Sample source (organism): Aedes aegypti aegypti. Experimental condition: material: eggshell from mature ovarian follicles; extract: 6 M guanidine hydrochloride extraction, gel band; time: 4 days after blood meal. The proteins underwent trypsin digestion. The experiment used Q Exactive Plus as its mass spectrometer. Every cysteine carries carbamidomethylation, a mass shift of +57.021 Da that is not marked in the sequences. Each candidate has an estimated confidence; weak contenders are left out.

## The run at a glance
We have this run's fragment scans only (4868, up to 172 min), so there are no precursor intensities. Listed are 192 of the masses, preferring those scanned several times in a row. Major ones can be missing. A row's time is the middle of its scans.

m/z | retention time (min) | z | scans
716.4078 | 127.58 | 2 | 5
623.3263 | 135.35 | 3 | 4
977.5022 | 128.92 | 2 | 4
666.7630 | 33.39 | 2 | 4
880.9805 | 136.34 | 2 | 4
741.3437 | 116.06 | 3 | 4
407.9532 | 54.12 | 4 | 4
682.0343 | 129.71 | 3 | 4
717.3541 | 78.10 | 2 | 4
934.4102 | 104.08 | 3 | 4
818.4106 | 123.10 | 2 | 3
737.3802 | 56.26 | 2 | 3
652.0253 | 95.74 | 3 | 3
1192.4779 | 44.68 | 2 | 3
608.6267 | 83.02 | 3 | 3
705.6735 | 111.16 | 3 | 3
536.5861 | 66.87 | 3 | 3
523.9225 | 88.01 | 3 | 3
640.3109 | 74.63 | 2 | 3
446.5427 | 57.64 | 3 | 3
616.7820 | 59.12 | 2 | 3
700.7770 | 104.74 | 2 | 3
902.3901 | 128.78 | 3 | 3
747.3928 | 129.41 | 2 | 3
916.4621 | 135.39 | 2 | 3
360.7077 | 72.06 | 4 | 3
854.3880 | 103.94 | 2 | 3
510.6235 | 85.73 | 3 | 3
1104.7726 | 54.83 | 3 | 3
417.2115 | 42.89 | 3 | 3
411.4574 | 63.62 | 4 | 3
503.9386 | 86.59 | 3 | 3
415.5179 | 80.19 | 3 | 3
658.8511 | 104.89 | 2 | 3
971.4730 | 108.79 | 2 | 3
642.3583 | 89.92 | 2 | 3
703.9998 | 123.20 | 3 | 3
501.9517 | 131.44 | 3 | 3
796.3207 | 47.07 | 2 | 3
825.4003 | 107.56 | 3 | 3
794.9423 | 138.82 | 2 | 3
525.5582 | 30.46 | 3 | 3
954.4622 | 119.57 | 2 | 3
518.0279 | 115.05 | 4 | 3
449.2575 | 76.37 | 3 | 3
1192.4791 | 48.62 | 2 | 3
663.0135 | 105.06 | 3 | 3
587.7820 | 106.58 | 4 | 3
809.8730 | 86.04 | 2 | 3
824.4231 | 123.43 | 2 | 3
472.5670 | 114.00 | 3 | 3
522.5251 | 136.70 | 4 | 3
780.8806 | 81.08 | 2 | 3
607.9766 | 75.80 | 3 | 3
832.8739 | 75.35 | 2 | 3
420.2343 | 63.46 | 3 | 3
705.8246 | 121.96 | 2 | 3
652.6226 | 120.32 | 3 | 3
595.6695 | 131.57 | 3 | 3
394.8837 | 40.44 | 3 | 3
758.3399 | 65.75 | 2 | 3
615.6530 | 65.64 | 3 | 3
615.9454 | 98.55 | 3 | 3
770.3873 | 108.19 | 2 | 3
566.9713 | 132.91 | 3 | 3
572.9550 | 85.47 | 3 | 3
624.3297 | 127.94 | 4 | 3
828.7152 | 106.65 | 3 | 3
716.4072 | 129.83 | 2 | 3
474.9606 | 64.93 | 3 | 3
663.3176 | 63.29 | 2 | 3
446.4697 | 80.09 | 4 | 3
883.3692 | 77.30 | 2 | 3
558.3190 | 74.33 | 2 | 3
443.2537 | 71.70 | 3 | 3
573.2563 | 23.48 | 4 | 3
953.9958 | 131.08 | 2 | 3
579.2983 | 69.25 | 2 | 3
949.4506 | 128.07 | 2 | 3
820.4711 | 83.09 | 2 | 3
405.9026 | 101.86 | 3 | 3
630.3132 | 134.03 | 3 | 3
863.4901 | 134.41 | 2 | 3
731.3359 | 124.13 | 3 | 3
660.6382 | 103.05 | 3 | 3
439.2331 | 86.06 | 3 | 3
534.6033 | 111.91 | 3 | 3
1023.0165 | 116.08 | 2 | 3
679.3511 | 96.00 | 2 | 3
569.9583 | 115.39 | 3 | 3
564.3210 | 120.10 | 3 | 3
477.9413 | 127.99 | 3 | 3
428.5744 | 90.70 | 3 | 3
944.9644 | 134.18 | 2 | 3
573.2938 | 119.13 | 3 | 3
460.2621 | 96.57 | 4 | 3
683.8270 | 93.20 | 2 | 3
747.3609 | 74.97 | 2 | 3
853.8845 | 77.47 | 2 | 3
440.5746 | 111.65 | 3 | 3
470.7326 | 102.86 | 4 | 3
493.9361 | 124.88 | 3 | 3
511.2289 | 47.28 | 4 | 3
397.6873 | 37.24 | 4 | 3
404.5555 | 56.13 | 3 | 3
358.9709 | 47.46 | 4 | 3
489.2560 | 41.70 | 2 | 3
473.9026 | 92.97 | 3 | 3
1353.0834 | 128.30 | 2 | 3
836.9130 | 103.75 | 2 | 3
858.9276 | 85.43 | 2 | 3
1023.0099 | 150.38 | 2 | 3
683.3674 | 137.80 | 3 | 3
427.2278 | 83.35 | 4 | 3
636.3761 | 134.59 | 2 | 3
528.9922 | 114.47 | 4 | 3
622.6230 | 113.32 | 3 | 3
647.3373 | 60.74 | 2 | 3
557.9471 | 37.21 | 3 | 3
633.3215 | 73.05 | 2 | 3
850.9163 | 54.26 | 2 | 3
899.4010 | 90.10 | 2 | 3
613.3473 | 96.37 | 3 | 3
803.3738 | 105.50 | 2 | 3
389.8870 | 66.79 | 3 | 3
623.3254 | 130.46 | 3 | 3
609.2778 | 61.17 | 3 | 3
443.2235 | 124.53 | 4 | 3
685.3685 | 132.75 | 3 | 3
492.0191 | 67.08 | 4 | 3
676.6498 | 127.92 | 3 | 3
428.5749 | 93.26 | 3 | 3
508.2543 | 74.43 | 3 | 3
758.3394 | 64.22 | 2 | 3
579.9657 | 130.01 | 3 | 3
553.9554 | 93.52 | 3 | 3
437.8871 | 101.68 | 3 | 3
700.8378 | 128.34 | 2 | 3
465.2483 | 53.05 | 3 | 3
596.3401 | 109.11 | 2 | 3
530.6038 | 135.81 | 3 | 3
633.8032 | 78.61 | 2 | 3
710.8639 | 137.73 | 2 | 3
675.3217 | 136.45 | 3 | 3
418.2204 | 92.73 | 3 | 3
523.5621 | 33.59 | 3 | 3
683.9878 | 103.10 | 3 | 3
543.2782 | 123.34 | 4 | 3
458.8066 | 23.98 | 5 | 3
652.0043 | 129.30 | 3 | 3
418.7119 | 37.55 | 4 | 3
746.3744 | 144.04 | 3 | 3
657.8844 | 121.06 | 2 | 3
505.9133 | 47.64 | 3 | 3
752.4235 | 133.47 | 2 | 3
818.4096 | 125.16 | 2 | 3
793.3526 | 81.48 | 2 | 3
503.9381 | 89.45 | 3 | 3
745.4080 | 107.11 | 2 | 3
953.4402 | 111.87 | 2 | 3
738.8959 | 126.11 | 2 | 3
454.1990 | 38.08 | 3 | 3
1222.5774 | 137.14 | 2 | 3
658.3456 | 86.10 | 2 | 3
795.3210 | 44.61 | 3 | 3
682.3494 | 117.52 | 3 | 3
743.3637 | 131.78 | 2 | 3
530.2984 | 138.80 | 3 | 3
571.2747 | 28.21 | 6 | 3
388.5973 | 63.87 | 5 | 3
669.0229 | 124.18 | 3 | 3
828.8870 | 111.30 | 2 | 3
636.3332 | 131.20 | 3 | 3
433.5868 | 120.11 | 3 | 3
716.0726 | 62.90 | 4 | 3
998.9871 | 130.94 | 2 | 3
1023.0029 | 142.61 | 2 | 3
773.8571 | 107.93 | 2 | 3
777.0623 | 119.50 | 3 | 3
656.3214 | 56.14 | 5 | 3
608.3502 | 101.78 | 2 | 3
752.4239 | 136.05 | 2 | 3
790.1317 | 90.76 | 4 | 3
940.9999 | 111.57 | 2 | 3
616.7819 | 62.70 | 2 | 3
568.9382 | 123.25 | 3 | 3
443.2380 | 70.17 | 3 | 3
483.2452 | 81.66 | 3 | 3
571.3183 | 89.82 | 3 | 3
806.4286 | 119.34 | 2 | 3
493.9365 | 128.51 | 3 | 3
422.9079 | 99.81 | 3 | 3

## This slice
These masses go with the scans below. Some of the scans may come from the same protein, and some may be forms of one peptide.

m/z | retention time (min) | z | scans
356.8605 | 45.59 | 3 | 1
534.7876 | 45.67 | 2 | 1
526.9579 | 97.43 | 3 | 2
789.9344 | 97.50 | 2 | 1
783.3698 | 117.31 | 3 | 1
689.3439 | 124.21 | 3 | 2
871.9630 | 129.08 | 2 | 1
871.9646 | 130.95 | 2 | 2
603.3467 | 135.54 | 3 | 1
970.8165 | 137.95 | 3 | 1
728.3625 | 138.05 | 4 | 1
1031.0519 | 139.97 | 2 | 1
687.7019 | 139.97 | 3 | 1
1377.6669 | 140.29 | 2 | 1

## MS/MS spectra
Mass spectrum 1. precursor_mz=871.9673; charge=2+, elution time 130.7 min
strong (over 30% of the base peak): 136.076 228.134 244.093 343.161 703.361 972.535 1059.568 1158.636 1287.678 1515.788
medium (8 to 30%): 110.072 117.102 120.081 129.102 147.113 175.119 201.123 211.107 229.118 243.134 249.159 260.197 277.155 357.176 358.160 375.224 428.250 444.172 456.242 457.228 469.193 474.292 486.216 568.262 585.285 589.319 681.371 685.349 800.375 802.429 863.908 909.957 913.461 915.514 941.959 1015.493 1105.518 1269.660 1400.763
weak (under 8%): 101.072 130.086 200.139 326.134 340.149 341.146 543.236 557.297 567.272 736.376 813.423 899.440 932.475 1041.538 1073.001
Candidates:
- VQDLEVSGLVNDVDIK - 90%
Protein: Closca (5567452, A0A1S4EXE0)
Annotation:
101.072 → Imm-Q
129.102 → y1-H2O
130.086 → y1-NH3
147.113 → y1
200.139 → a2
201.123 → int DL-CO
211.107 → b2-NH3
228.134 → b2
229.118 → int DL
243.134 → int LE
244.093 → int QD
260.197 → y2
326.134 → b3-NH3
340.149 → int DLE-H2O
343.161 → b3
357.176 → int QDL
358.160 → int DLE
375.224 → y3
428.250 → a4
444.172 → int NDVD
456.242 → b4
457.228 → int DLEV
474.292 → y4
486.216 → int QDLE
557.297 → a5
567.272 → b5-H2O
568.262 → b5-NH3
585.285 → b5
589.319 → y5
685.349 → y6-H2O
703.361 → y6
802.429 → y7
813.423 → y15-H2O 2+
915.514 → y8
972.535 → y9
1059.568 → y10
1158.636 → y11
1269.660 → y12-H2O
1287.678 → y12
1400.763 → y13
1515.788 → y14

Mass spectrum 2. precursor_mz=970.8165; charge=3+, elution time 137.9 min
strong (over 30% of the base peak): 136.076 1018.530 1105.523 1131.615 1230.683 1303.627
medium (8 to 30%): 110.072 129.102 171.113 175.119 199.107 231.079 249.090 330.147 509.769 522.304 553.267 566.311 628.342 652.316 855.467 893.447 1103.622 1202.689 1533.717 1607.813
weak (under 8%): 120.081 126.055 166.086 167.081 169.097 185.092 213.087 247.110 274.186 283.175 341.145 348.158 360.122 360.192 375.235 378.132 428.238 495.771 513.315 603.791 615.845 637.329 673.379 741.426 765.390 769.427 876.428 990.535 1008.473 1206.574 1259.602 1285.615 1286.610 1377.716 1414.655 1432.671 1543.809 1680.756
Candidates:
- RLSGVDLNYLVM[+15.9949]TEPTPDQQDFTVR - 99%
Protein: Closca (5567452, A0A1S4EXE0)
Annotation:
120.081 → Imm-F
136.076 → Imm-Y
171.113 → int PT-CO
175.119 → y1
185.092 → int PD-CO
199.107 → int PT
213.087 → int PD
231.079 → int M[+15.9949]T-H2O
247.110 → int VM[+15.9949]
249.090 → int M[+15.9949]T
274.186 → y2
330.147 → int VM[+15.9949]T-H2O
341.145 → int PDQ
348.158 → int VM[+15.9949]T
360.122 → int M[+15.9949]TE-H2O
360.192 → int LVM[+15.9949]
375.235 → y3
378.132 → int M[+15.9949]TE
428.238 → b8 2+
509.769 → b9 2+
513.315 → b5
522.304 → y4
553.267 → y9 2+
566.311 → b10 2+
603.791 → y10 2+
615.845 → b11 2+
628.342 → b6
637.329 → y5
652.316 → y11 2+
741.426 → b7
765.390 → y6
855.467 → b8
876.428 → y7-NH3
893.447 → y7
990.535 → a9
1008.473 → y8
1018.530 → b9
1103.622 → a10
1105.523 → y9
1131.615 → b10
1202.689 → a11
1206.574 → y10
1230.683 → b11
1259.602 → b22-H2O 2+
1285.615 → y11-H2O
1286.610 → y11-NH3
1303.627 → y11
1377.716 → b12
1414.655 → y12-H2O
1432.671 → y12
1533.717 → y13
1543.809 → b14-CH4SO
1607.813 → b14
1680.756 → y14

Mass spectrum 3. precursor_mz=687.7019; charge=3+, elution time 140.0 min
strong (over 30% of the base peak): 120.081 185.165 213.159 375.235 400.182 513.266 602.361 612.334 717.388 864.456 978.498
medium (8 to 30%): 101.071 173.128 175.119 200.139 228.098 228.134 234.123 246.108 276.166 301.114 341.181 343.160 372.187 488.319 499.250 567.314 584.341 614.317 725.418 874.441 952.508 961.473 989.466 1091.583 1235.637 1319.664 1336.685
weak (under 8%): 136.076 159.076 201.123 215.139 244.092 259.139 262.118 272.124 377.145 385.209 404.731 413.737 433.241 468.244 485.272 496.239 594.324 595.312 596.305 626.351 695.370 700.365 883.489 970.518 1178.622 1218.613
Candidates:
- IVGDQVITGSINFDNIVTR - 99%
Protein: Closca (5567452, A0A1S4EXE0)
Annotation:
101.071 → Imm-Q
120.081 → Imm-F
159.076 → int TG
173.128 → int SI-CO
175.119 → y1
185.165 → a2
200.139 → int QV-CO
201.123 → int SI
213.159 → b2
215.139 → int IT
228.098 → int TGS-H2O
228.134 → int QV
234.123 → int NF-CO
244.092 → int DQ
246.108 → int TGS
259.139 → y2-NH3
262.118 → int NF
272.124 → int VGD
276.166 → y2
301.114 → int GDQ
343.160 → int DQV
372.187 → int GSIN
375.235 → y3
377.145 → int NFD
385.209 → b4
400.182 → int VGDQ
485.272 → a5
488.319 → y4
496.239 → b5-NH3
513.266 → b5
584.341 → a6
594.324 → b6-H2O
595.312 → b6-NH3
602.361 → y5
612.334 → b6
700.365 → y6-NH3
717.388 → y6
725.418 → b7
864.456 → y7
883.489 → b9
952.508 → b10-H2O
961.473 → y8-NH3
970.518 → b10
978.498 → y8
1091.583 → y9
1178.622 → y10
1218.613 → y11-NH3
1235.637 → y11
1319.664 → y12-NH3
1336.685 → y12

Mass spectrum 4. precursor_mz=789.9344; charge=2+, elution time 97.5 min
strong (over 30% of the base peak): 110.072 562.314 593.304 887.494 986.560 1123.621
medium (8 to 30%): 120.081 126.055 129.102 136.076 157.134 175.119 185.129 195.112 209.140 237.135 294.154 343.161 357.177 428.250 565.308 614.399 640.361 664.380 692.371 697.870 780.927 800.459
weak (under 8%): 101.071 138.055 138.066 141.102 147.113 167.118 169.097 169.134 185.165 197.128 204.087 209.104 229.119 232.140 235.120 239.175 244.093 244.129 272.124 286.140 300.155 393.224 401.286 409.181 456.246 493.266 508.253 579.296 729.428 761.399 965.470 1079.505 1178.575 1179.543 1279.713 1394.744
Candidates:
- AIDGVHVSADNVLLR - 99%
Protein: Closca (5567452, A0A1S4EXE0)
Annotation:
110.072 → Imm-H
157.134 → a2
167.118 → b2-H2O
175.119 → y1
185.129 → b2
209.140 → int VH-CO
229.119 → int ID
237.135 → int VH
272.124 → int DGV
286.140 → int IDG
294.154 → int GVH
300.155 → b3
357.177 → b4
393.224 → int GVHV
401.286 → y3
409.181 → int DGVH
428.250 → a5
456.246 → b5
562.314 → y10 2+
565.308 → a6
593.304 → b6
614.399 → y5
640.361 → y12 2+
664.380 → a7
692.371 → b7
697.870 → y13 2+
729.428 → y6
761.399 → b8-H2O
780.927 → precursor-H2O 2+
800.459 → y7
887.494 → y8
965.470 → b10
986.560 → y9
1079.505 → b11
1123.621 → y10
1178.575 → b12
1279.713 → y12
1394.744 → y13

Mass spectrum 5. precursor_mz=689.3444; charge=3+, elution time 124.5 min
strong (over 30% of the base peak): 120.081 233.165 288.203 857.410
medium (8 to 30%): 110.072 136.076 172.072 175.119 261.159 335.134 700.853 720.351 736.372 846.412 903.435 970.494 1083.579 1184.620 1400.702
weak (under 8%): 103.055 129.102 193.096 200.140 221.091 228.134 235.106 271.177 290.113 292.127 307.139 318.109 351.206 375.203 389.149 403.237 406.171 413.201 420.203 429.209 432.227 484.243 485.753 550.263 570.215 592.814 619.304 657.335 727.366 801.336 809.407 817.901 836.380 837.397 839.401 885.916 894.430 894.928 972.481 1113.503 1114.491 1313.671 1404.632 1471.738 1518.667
Candidates:
- FLNGYASETLLHTTDDLR - 99%
Protein: Closca (5567452, A0A1S4EXE0)
Annotation:
110.072 → Imm-H
120.081 → Imm-F
136.076 → Imm-Y
172.072 → int NG
175.119 → y1
193.096 → int GY-CO
200.140 → int LN-CO
221.091 → int GY
228.134 → int LN
233.165 → a2
235.106 → int YA
261.159 → b2
271.177 → y2-NH3
288.203 → y2
292.127 → int GYA
335.134 → int NGY
375.203 → b3
406.171 → int NGYA
420.203 → y7-H2O 2+
429.209 → y7 2+
432.227 → b4
485.753 → y8 2+
592.814 → y10 2+
619.304 → y5
657.335 → y11 2+
700.853 → y12 2+
720.351 → y6
727.366 → y13-H2O 2+
736.372 → y13 2+
817.901 → y14 2+
839.401 → y7-H2O
846.412 → y15 2+
857.410 → y7
894.430 → y16-H2O 2+
894.928 → y16-NH3 2+
903.435 → y16 2+
970.494 → y8
1083.579 → y9
1184.620 → y10
1313.671 → y11
1400.702 → y12
1471.738 → y13

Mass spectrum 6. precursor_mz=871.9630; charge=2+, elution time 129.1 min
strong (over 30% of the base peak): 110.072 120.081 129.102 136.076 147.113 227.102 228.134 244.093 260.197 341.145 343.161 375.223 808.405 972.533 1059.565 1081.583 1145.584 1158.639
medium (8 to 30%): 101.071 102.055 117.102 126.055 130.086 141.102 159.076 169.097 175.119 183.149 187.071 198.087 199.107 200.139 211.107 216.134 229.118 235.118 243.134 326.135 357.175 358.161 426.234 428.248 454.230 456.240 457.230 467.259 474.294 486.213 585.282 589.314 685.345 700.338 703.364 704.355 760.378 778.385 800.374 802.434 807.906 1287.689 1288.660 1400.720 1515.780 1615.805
The same precursor as scan 1, but 2 min earlier. Recurring here: scan 1's y5, y6, y7, y9, y10, y11, y12 and y14.
Candidates:
- VQDLEVSGLVNDVDIK - 99%
Protein: Closca (5567452, A0A1S4EXE0)
Annotation:
101.071 → Imm-Q
102.055 → Imm-E
129.102 → y1-H2O
130.086 → y1-NH3
147.113 → y1
200.139 → a2
211.107 → b2-NH3
228.134 → b2
229.118 → int DL
243.134 → int LE
244.093 → int QD
260.197 → y2
326.135 → b3-NH3
343.161 → b3
357.175 → int QDL
358.161 → int DLE
375.223 → y3
428.248 → a4
456.240 → b4
457.230 → int DLEV
474.294 → y4
585.282 → b5
589.314 → y5
685.345 → y6-H2O
703.364 → y6
802.434 → y7
972.533 → y9
1059.565 → y10
1158.639 → y11
1287.689 → y12
1515.780 → y14

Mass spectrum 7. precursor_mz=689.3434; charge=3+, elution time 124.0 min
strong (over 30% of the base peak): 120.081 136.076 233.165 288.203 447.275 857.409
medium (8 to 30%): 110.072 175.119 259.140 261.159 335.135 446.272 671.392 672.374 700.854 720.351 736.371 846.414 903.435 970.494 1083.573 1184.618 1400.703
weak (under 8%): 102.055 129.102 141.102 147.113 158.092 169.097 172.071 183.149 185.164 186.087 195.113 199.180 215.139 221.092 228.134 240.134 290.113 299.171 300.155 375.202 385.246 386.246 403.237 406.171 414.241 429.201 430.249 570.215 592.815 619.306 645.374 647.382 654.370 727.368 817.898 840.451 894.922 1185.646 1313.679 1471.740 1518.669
The same precursor as scan 5. Shared peaks include scan 5's y11, y12, y12 2+, y13, y13 2+, y14 2+, y15 2+ and y16 2+.
Candidates:
- FLNGYASETLLHTTDDLR - 99%
Protein: Closca (5567452, A0A1S4EXE0)
Annotation:
102.055 → Imm-E
110.072 → Imm-H
120.081 → Imm-F
136.076 → Imm-Y
158.092 → y1-NH3
172.071 → int NG
175.119 → y1
215.139 → int TL
221.092 → int GY
228.134 → int LN
233.165 → a2
261.159 → b2
288.203 → y2
335.135 → int NGY
375.202 → b3
406.171 → int NGYA
592.815 → y10 2+
619.306 → y5
700.854 → y12 2+
720.351 → y6
727.368 → y13-H2O 2+
736.371 → y13 2+
817.898 → y14 2+
846.414 → y15 2+
857.409 → y7
894.922 → y16-NH3 2+
903.435 → y16 2+
970.494 → y8
1083.573 → y9
1184.618 → y10
1313.679 → y11
1400.703 → y12
1471.740 → y13

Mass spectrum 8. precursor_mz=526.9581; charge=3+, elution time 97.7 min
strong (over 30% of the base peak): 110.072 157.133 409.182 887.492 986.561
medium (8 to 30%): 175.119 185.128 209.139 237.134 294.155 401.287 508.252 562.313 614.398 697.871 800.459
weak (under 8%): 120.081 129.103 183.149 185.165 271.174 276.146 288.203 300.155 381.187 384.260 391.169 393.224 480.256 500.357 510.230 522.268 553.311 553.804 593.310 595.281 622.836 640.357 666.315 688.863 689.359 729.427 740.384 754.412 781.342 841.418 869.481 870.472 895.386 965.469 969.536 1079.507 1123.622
Same neutral mass as scan 4, in a different charge state and at about the same time. Recurring here: that scan's y6, y7, y8, y9, y10, y10 2+, y12 2+ and y13 2+.
Candidates:
- AIDGVHVSADNVLLR - 99%
Protein: Closca (5567452, A0A1S4EXE0)
Annotation:
110.072 → Imm-H
157.133 → a2
175.119 → y1
185.128 → b2
209.139 → int VH-CO
237.134 → int VH
271.174 → y2-NH3
288.203 → y2
294.155 → int GVH
300.155 → b3
384.260 → y3-NH3
393.224 → int GVHV
401.287 → y3
409.182 → int DGVH
500.357 → y4
553.311 → y10-H2O 2+
553.804 → y10-NH3 2+
562.313 → y10 2+
593.310 → b6
614.398 → y5
640.357 → y12 2+
688.863 → y13-H2O 2+
689.359 → y13-NH3 2+
697.871 → y13 2+
729.427 → y6
754.412 → y14 2+
800.459 → y7
869.481 → y8-H2O
870.472 → y8-NH3
887.492 → y8
965.469 → b10
969.536 → y9-NH3
986.561 → y9
1079.507 → b11
1123.622 → y10

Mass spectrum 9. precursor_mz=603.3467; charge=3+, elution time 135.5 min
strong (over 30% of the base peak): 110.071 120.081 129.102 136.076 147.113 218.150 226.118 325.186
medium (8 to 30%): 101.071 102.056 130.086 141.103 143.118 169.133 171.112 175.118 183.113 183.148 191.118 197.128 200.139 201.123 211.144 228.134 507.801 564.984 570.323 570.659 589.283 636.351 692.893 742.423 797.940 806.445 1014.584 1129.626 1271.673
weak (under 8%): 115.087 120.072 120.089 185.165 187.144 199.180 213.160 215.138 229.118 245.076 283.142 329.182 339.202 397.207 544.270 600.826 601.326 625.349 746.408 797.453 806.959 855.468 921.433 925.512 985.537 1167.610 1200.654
Candidates:
- VPQVIAADGLIRDLEAK - 99%
Protein: Closca (5567452, A0A1S4EXE0)
Annotation:
101.071 → Imm-Q
102.056 → Imm-E
129.102 → y1-H2O
130.086 → y1-NH3
147.113 → y1
169.133 → a2
197.128 → b2
200.139 → y2-H2O
201.123 → y2-NH3
218.150 → y2
325.186 → b3
329.182 → y3-H2O
507.801 → y9 2+
570.323 → y16 3+
570.659 → y16 3+ isotope
600.826 → y11 2+
601.326 → y11 2+ isotope
636.351 → y12 2+
692.893 → y13 2+
742.423 → y14 2+
797.453 → y15-H2O 2+
797.940 → y15-NH3 2+
806.445 → y15 2+
1014.584 → y9
1129.626 → y10
1200.654 → y11
1271.673 → y12

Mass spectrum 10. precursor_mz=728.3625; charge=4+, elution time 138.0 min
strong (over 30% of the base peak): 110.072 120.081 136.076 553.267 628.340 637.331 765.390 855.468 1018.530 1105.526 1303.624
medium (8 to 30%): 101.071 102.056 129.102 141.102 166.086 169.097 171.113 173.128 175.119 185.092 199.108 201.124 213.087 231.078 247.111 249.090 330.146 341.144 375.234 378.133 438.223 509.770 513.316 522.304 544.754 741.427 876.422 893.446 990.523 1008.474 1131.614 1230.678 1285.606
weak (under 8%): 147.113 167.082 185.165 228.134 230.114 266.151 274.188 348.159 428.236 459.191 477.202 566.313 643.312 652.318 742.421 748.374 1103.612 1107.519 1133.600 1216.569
Same neutral mass as scan 2, at another charge and at about the same time. Recurring here: that scan's y5, y6, y7, y8, y9, y9 2+, y11 and y11 2+.
Candidates:
- RLSGVDLNYLVM[+15.9949]TEPTPDQQDFTVR - 99%
Protein: Closca (5567452, A0A1S4EXE0)
Annotation:
101.071 → Imm-Q
102.056 → Imm-E
120.081 → Imm-F
136.076 → Imm-Y
171.113 → int PT-CO
173.128 → int LS-CO
175.119 → y1
185.092 → int PD-CO
199.108 → int PT
201.124 → int LS
213.087 → int PD
228.134 → int LN
231.078 → int M[+15.9949]T-H2O
247.111 → int VM[+15.9949]
249.090 → int M[+15.9949]T
274.188 → y2
330.146 → int VM[+15.9949]T-H2O
341.144 → int PDQ
348.159 → int VM[+15.9949]T
375.234 → y3
378.133 → int M[+15.9949]TE
428.236 → b8 2+
438.223 → y7-H2O 2+
477.202 → int VM[+15.9949]TE
509.770 → b9 2+
513.316 → b5
522.304 → y4
544.754 → y9-NH3 2+
553.267 → y9 2+
566.313 → b10 2+
628.340 → b6
637.331 → y5
643.312 → y11-H2O 2+
652.318 → y11 2+
741.427 → b7
765.390 → y6
855.468 → b8
876.422 → y7-NH3
893.446 → y7
1008.474 → y8
1018.530 → b9
1105.526 → y9
1131.614 → b10
1230.678 → b11
1285.606 → y11-H2O
1303.624 → y11

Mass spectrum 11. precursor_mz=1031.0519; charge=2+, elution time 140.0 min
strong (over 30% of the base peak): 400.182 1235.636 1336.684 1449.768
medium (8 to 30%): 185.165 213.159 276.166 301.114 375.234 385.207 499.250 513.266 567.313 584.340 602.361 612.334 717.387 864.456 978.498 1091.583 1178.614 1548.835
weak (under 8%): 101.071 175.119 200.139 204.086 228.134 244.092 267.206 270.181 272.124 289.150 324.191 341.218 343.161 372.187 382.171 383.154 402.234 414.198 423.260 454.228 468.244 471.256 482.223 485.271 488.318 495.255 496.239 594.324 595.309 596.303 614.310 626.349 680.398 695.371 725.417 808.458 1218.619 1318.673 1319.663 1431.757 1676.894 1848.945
The same neutral mass as scan 3, at another charge and at about the same time. The peaks in common include that scan's y5, y6, y7, y8, y9, y10, y11 and y12.
Candidates:
- IVGDQVITGSINFDNIVTR - 99%
Protein: Closca (5567452, A0A1S4EXE0)
Annotation:
101.071 → Imm-Q
175.119 → y1
185.165 → a2
200.139 → int QV-CO
213.159 → b2
228.134 → int QV
244.092 → int DQ
270.181 → b3
272.124 → int VGD
276.166 → y2
301.114 → int GDQ
341.218 → int QVI
343.161 → int DQV
372.187 → int GSIN
375.234 → y3
385.207 → b4
400.182 → int VGDQ
485.271 → a5
488.318 → y4
495.255 → b5-H2O
496.239 → b5-NH3
513.266 → b5
584.340 → a6
594.324 → b6-H2O
595.309 → b6-NH3
602.361 → y5
612.334 → b6
717.387 → y6
725.417 → b7
808.458 → b8-H2O
864.456 → y7
978.498 → y8
1091.583 → y9
1178.614 → y10
1218.619 → y11-NH3
1235.636 → y11
1318.673 → y12-H2O
1319.663 → y12-NH3
1336.684 → y12
1431.757 → y13-H2O
1449.768 → y13
1548.835 → y14
1676.894 → y15
1848.945 → y17

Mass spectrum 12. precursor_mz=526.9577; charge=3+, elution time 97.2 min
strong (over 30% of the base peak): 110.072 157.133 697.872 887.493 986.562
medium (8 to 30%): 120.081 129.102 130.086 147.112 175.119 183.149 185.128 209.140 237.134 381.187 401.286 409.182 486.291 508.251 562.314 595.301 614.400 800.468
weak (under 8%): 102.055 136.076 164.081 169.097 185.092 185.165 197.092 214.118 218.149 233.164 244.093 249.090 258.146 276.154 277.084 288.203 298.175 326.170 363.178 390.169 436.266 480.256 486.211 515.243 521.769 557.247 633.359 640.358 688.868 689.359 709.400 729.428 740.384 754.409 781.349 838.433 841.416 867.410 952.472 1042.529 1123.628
Same precursor as scan 8. The peaks in common include scan 8's y7, y8, y9, y10, y10 2+, y12 2+, y13 2+ and y14 2+.
Candidates:
- AIDGVHVSADNVLLR - 99%
Protein: Closca (5567452, A0A1S4EXE0)
Annotation:
110.072 → Imm-H
157.133 → a2
175.119 → y1
185.128 → b2
209.140 → int VH-CO
214.118 → int NV
237.134 → int VH
258.146 → int VSA
288.203 → y2
401.286 → y3
409.182 → int DGVH
562.314 → y10 2+
614.400 → y5
640.358 → y12 2+
688.868 → y13-H2O 2+
689.359 → y13-NH3 2+
697.872 → y13 2+
729.428 → y6
754.409 → y14 2+
800.468 → y7
887.493 → y8
986.562 → y9
1123.628 → y10

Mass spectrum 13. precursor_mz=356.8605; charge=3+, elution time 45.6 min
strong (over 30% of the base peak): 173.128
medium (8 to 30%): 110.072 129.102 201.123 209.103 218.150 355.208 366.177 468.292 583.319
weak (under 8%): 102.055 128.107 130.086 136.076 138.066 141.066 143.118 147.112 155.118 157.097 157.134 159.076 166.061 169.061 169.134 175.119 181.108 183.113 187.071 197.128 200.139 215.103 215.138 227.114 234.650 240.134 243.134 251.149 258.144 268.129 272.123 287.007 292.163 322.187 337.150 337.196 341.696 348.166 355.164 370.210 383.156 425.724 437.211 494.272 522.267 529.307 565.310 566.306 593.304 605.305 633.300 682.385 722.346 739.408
Candidates:
- SLEGVDLHAK - 99%
Protein: Closca (5567452, A0A1S4EXE0)
Annotation:
102.055 → Imm-E
110.072 → Imm-H
129.102 → y1-H2O
130.086 → y1-NH3
147.112 → y1
157.097 → int GV
159.076 → int EG-CO
169.061 → int EG-H2O
173.128 → a2
181.108 → int HA-CO
183.113 → b2-H2O
187.071 → int EG
200.139 → y2-H2O
201.123 → b2
209.103 → int HA
215.103 → int VD
215.138 → int LE-CO
218.150 → y2
234.650 → y4 2+
243.134 → int LE
251.149 → int LH
272.123 → int GVD
292.163 → y5 2+
322.187 → int LHA
337.196 → y3-H2O
341.696 → y6 2+
355.208 → y3
366.177 → int DLH
370.210 → y7 2+
425.724 → y8-H2O 2+
437.211 → int DLHA
468.292 → y4
565.310 → y5-H2O
583.319 → y5
682.385 → y6
739.408 → y7

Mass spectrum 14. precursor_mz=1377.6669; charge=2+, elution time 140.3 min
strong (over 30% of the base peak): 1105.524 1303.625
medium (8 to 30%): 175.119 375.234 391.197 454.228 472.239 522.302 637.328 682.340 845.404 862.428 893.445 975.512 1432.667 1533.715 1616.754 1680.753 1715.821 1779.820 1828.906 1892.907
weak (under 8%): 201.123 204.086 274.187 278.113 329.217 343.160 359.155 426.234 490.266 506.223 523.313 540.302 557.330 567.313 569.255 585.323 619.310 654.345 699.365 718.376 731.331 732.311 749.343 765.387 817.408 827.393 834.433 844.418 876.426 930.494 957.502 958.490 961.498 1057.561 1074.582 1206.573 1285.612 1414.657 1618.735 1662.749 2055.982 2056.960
Relative to scan 10, this peptide measures about 156.10 Da lighter. The peaks in common include that scan's y2, y3, y4, y5, y6, y7, y9 and y11. Moved by the same mass: scan 10's b6 to 472.239 (b5 here), b7 to 585.323 (b6 here), b8 to 699.365 (b7 here), b9 to 862.428 (b8 here), b10 to 975.512 (b9 here).
Candidates:
- LSGVDLNYLVM[+15.9949]TEPTPDQQDFTVR - 99%
Protein: Closca (5567452, A0A1S4EXE0)
Annotation:
175.119 → y1
201.123 → b2
274.187 → y2
278.113 → int NY
343.160 → int DLN
359.155 → int SGVD
375.234 → y3
391.197 → int LNY
454.228 → b5-H2O
472.239 → b5
490.266 → int NYLV
506.223 → int DLNY
522.302 → y4
557.330 → a6
567.313 → b6-H2O
585.323 → b6
637.328 → y5
682.340 → b7-NH3
699.365 → b7
765.387 → y6
834.433 → a8
844.418 → b8-H2O
845.404 → b8-NH3
862.428 → b8
876.426 → y7-NH3
893.445 → y7
957.502 → b9-H2O
958.490 → b9-NH3
975.512 → b9
1057.561 → b10-NH3
1074.582 → b10
1105.524 → y9
1206.573 → y10
1285.612 → y11-H2O
1303.625 → y11
1414.657 → y12-H2O
1432.667 → y12
1533.715 → y13
1616.754 → y14-CH4SO
1662.749 → y14-H2O
1680.753 → y14
1715.821 → y15-CH4SO
1779.820 → y15
1828.906 → y16-CH4SO
1892.907 → y16
2055.982 → y17

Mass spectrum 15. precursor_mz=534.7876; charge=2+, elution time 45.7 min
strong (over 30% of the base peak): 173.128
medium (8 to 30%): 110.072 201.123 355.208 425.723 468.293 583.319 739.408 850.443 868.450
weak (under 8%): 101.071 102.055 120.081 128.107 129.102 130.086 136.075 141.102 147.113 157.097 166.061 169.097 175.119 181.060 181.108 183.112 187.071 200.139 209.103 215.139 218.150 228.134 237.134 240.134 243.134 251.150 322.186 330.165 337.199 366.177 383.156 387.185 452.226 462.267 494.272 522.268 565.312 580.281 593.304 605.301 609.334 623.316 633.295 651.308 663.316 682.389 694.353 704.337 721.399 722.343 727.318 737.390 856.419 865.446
The same neutral mass as scan 13, in a different charge state and at about the same time. Shared peaks include that scan's b2, y1, y2, y3, y4, y5, y6 and y7.
Candidates:
- SLEGVDLHAK - 99%
Protein: Closca (5567452, A0A1S4EXE0)
Annotation:
102.055 → Imm-E
110.072 → Imm-H
129.102 → y1-H2O
130.086 → y1-NH3
147.113 → y1
157.097 → int GV
173.128 → a2
181.108 → int HA-CO
183.112 → b2-H2O
187.071 → int EG
200.139 → y2-H2O
201.123 → b2
209.103 → int HA
215.139 → int LE-CO
218.150 → y2
243.134 → int LE
251.150 → int LH
322.186 → int LHA
330.165 → b3
337.199 → y3-H2O
355.208 → y3
366.177 → int DLH
387.185 → b4
425.723 → y8-H2O 2+
468.293 → y4
565.312 → y5-H2O
583.319 → y5
682.389 → y6
721.399 → y7-H2O
739.408 → y7
850.443 → y8-H2O
868.450 → y8

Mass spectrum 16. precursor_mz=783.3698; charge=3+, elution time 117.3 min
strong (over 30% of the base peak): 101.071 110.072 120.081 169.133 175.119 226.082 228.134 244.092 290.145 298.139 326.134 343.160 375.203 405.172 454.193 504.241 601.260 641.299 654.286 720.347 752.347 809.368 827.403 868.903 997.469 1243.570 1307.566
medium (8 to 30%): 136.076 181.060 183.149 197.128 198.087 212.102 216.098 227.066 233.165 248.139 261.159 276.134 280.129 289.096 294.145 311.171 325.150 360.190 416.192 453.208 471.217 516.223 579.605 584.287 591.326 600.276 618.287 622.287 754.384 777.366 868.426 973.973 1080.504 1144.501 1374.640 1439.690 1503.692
Candidates:
- QDVQFINPVYM[+15.9949]ENLHVDDR - 99%
Protein: Closca (5567452, A0A1S4EXE0)
Annotation:
101.071 → a1
110.072 → Imm-H
120.081 → Imm-F
136.076 → Imm-Y
169.133 → int PV-CO
175.119 → y1
197.128 → int PV
212.102 → int NP
216.098 → a2
226.082 → b2-H2O
227.066 → b2-NH3
228.134 → int VQ
233.165 → int FI-CO
244.092 → b2
248.139 → int QF-CO
261.159 → int FI
276.134 → int QF
290.145 → y2
311.171 → int NPV
325.150 → b3-H2O
326.134 → b3-NH3
343.160 → b3
360.190 → int PVY
375.203 → int VQF
405.172 → y3
453.208 → b4-H2O
454.193 → b4-NH3
471.217 → b4
504.241 → y4
600.276 → b5-H2O
601.260 → b5-NH3
618.287 → b5
622.287 → y10-CH4SO 2+
641.299 → y5
654.286 → y10 2+
720.347 → y12-CH4SO 2+
752.347 → y12 2+
754.384 → y6
777.366 → precursor-H2O 3+
809.368 → y13 2+
827.403 → b7-H2O
868.426 → y7
997.469 → y8
1080.504 → y9-CH4SO
1144.501 → y9
1243.570 → y10-CH4SO
1307.566 → y10
1439.690 → y12-CH4SO
1503.692 → y12

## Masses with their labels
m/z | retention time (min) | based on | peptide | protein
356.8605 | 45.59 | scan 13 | SLEGVDLHAK | Closca (A0A1S4EXE0)
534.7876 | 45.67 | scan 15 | SLEGVDLHAK | Closca (A0A1S4EXE0)
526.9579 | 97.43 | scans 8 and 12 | AIDGVHVSADNVLLR | Closca (A0A1S4EXE0)
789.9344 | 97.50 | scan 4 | AIDGVHVSADNVLLR | Closca (A0A1S4EXE0)
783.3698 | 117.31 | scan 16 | QDVQFINPVYM[+15.9949]ENLHVDDR | Closca (A0A1S4EXE0)
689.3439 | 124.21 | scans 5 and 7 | FLNGYASETLLHTTDDLR | Closca (A0A1S4EXE0)
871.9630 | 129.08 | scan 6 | VQDLEVSGLVNDVDIK | Closca (A0A1S4EXE0)
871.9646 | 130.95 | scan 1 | VQDLEVSGLVNDVDIK | Closca (A0A1S4EXE0)
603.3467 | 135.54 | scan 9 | VPQVIAADGLIRDLEAK | Closca (A0A1S4EXE0)
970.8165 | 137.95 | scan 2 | RLSGVDLNYLVM[+15.9949]TEPTPDQQDFTVR | Closca (A0A1S4EXE0)
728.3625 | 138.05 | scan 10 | RLSGVDLNYLVM[+15.9949]TEPTPDQQDFTVR | Closca (A0A1S4EXE0)
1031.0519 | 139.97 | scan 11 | IVGDQVITGSINFDNIVTR | Closca (A0A1S4EXE0)
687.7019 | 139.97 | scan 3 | IVGDQVITGSINFDNIVTR | Closca (A0A1S4EXE0)
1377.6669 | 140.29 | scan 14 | LSGVDLNYLVM[+15.9949]TEPTPDQQDFTVR | Closca (A0A1S4EXE0)

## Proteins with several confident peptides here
- Scans 1, 2, 3, 4, 5, 6, 7, 8, 9, 10, 11, 12, 13, 14, 15 and 16: 9 peptides of Closca (5567452, A0A1S4EXE0). These scans cover residues 636-652, 688-715, 728-742, 806-821, 830-848 and 856-899 of its 2132 residues.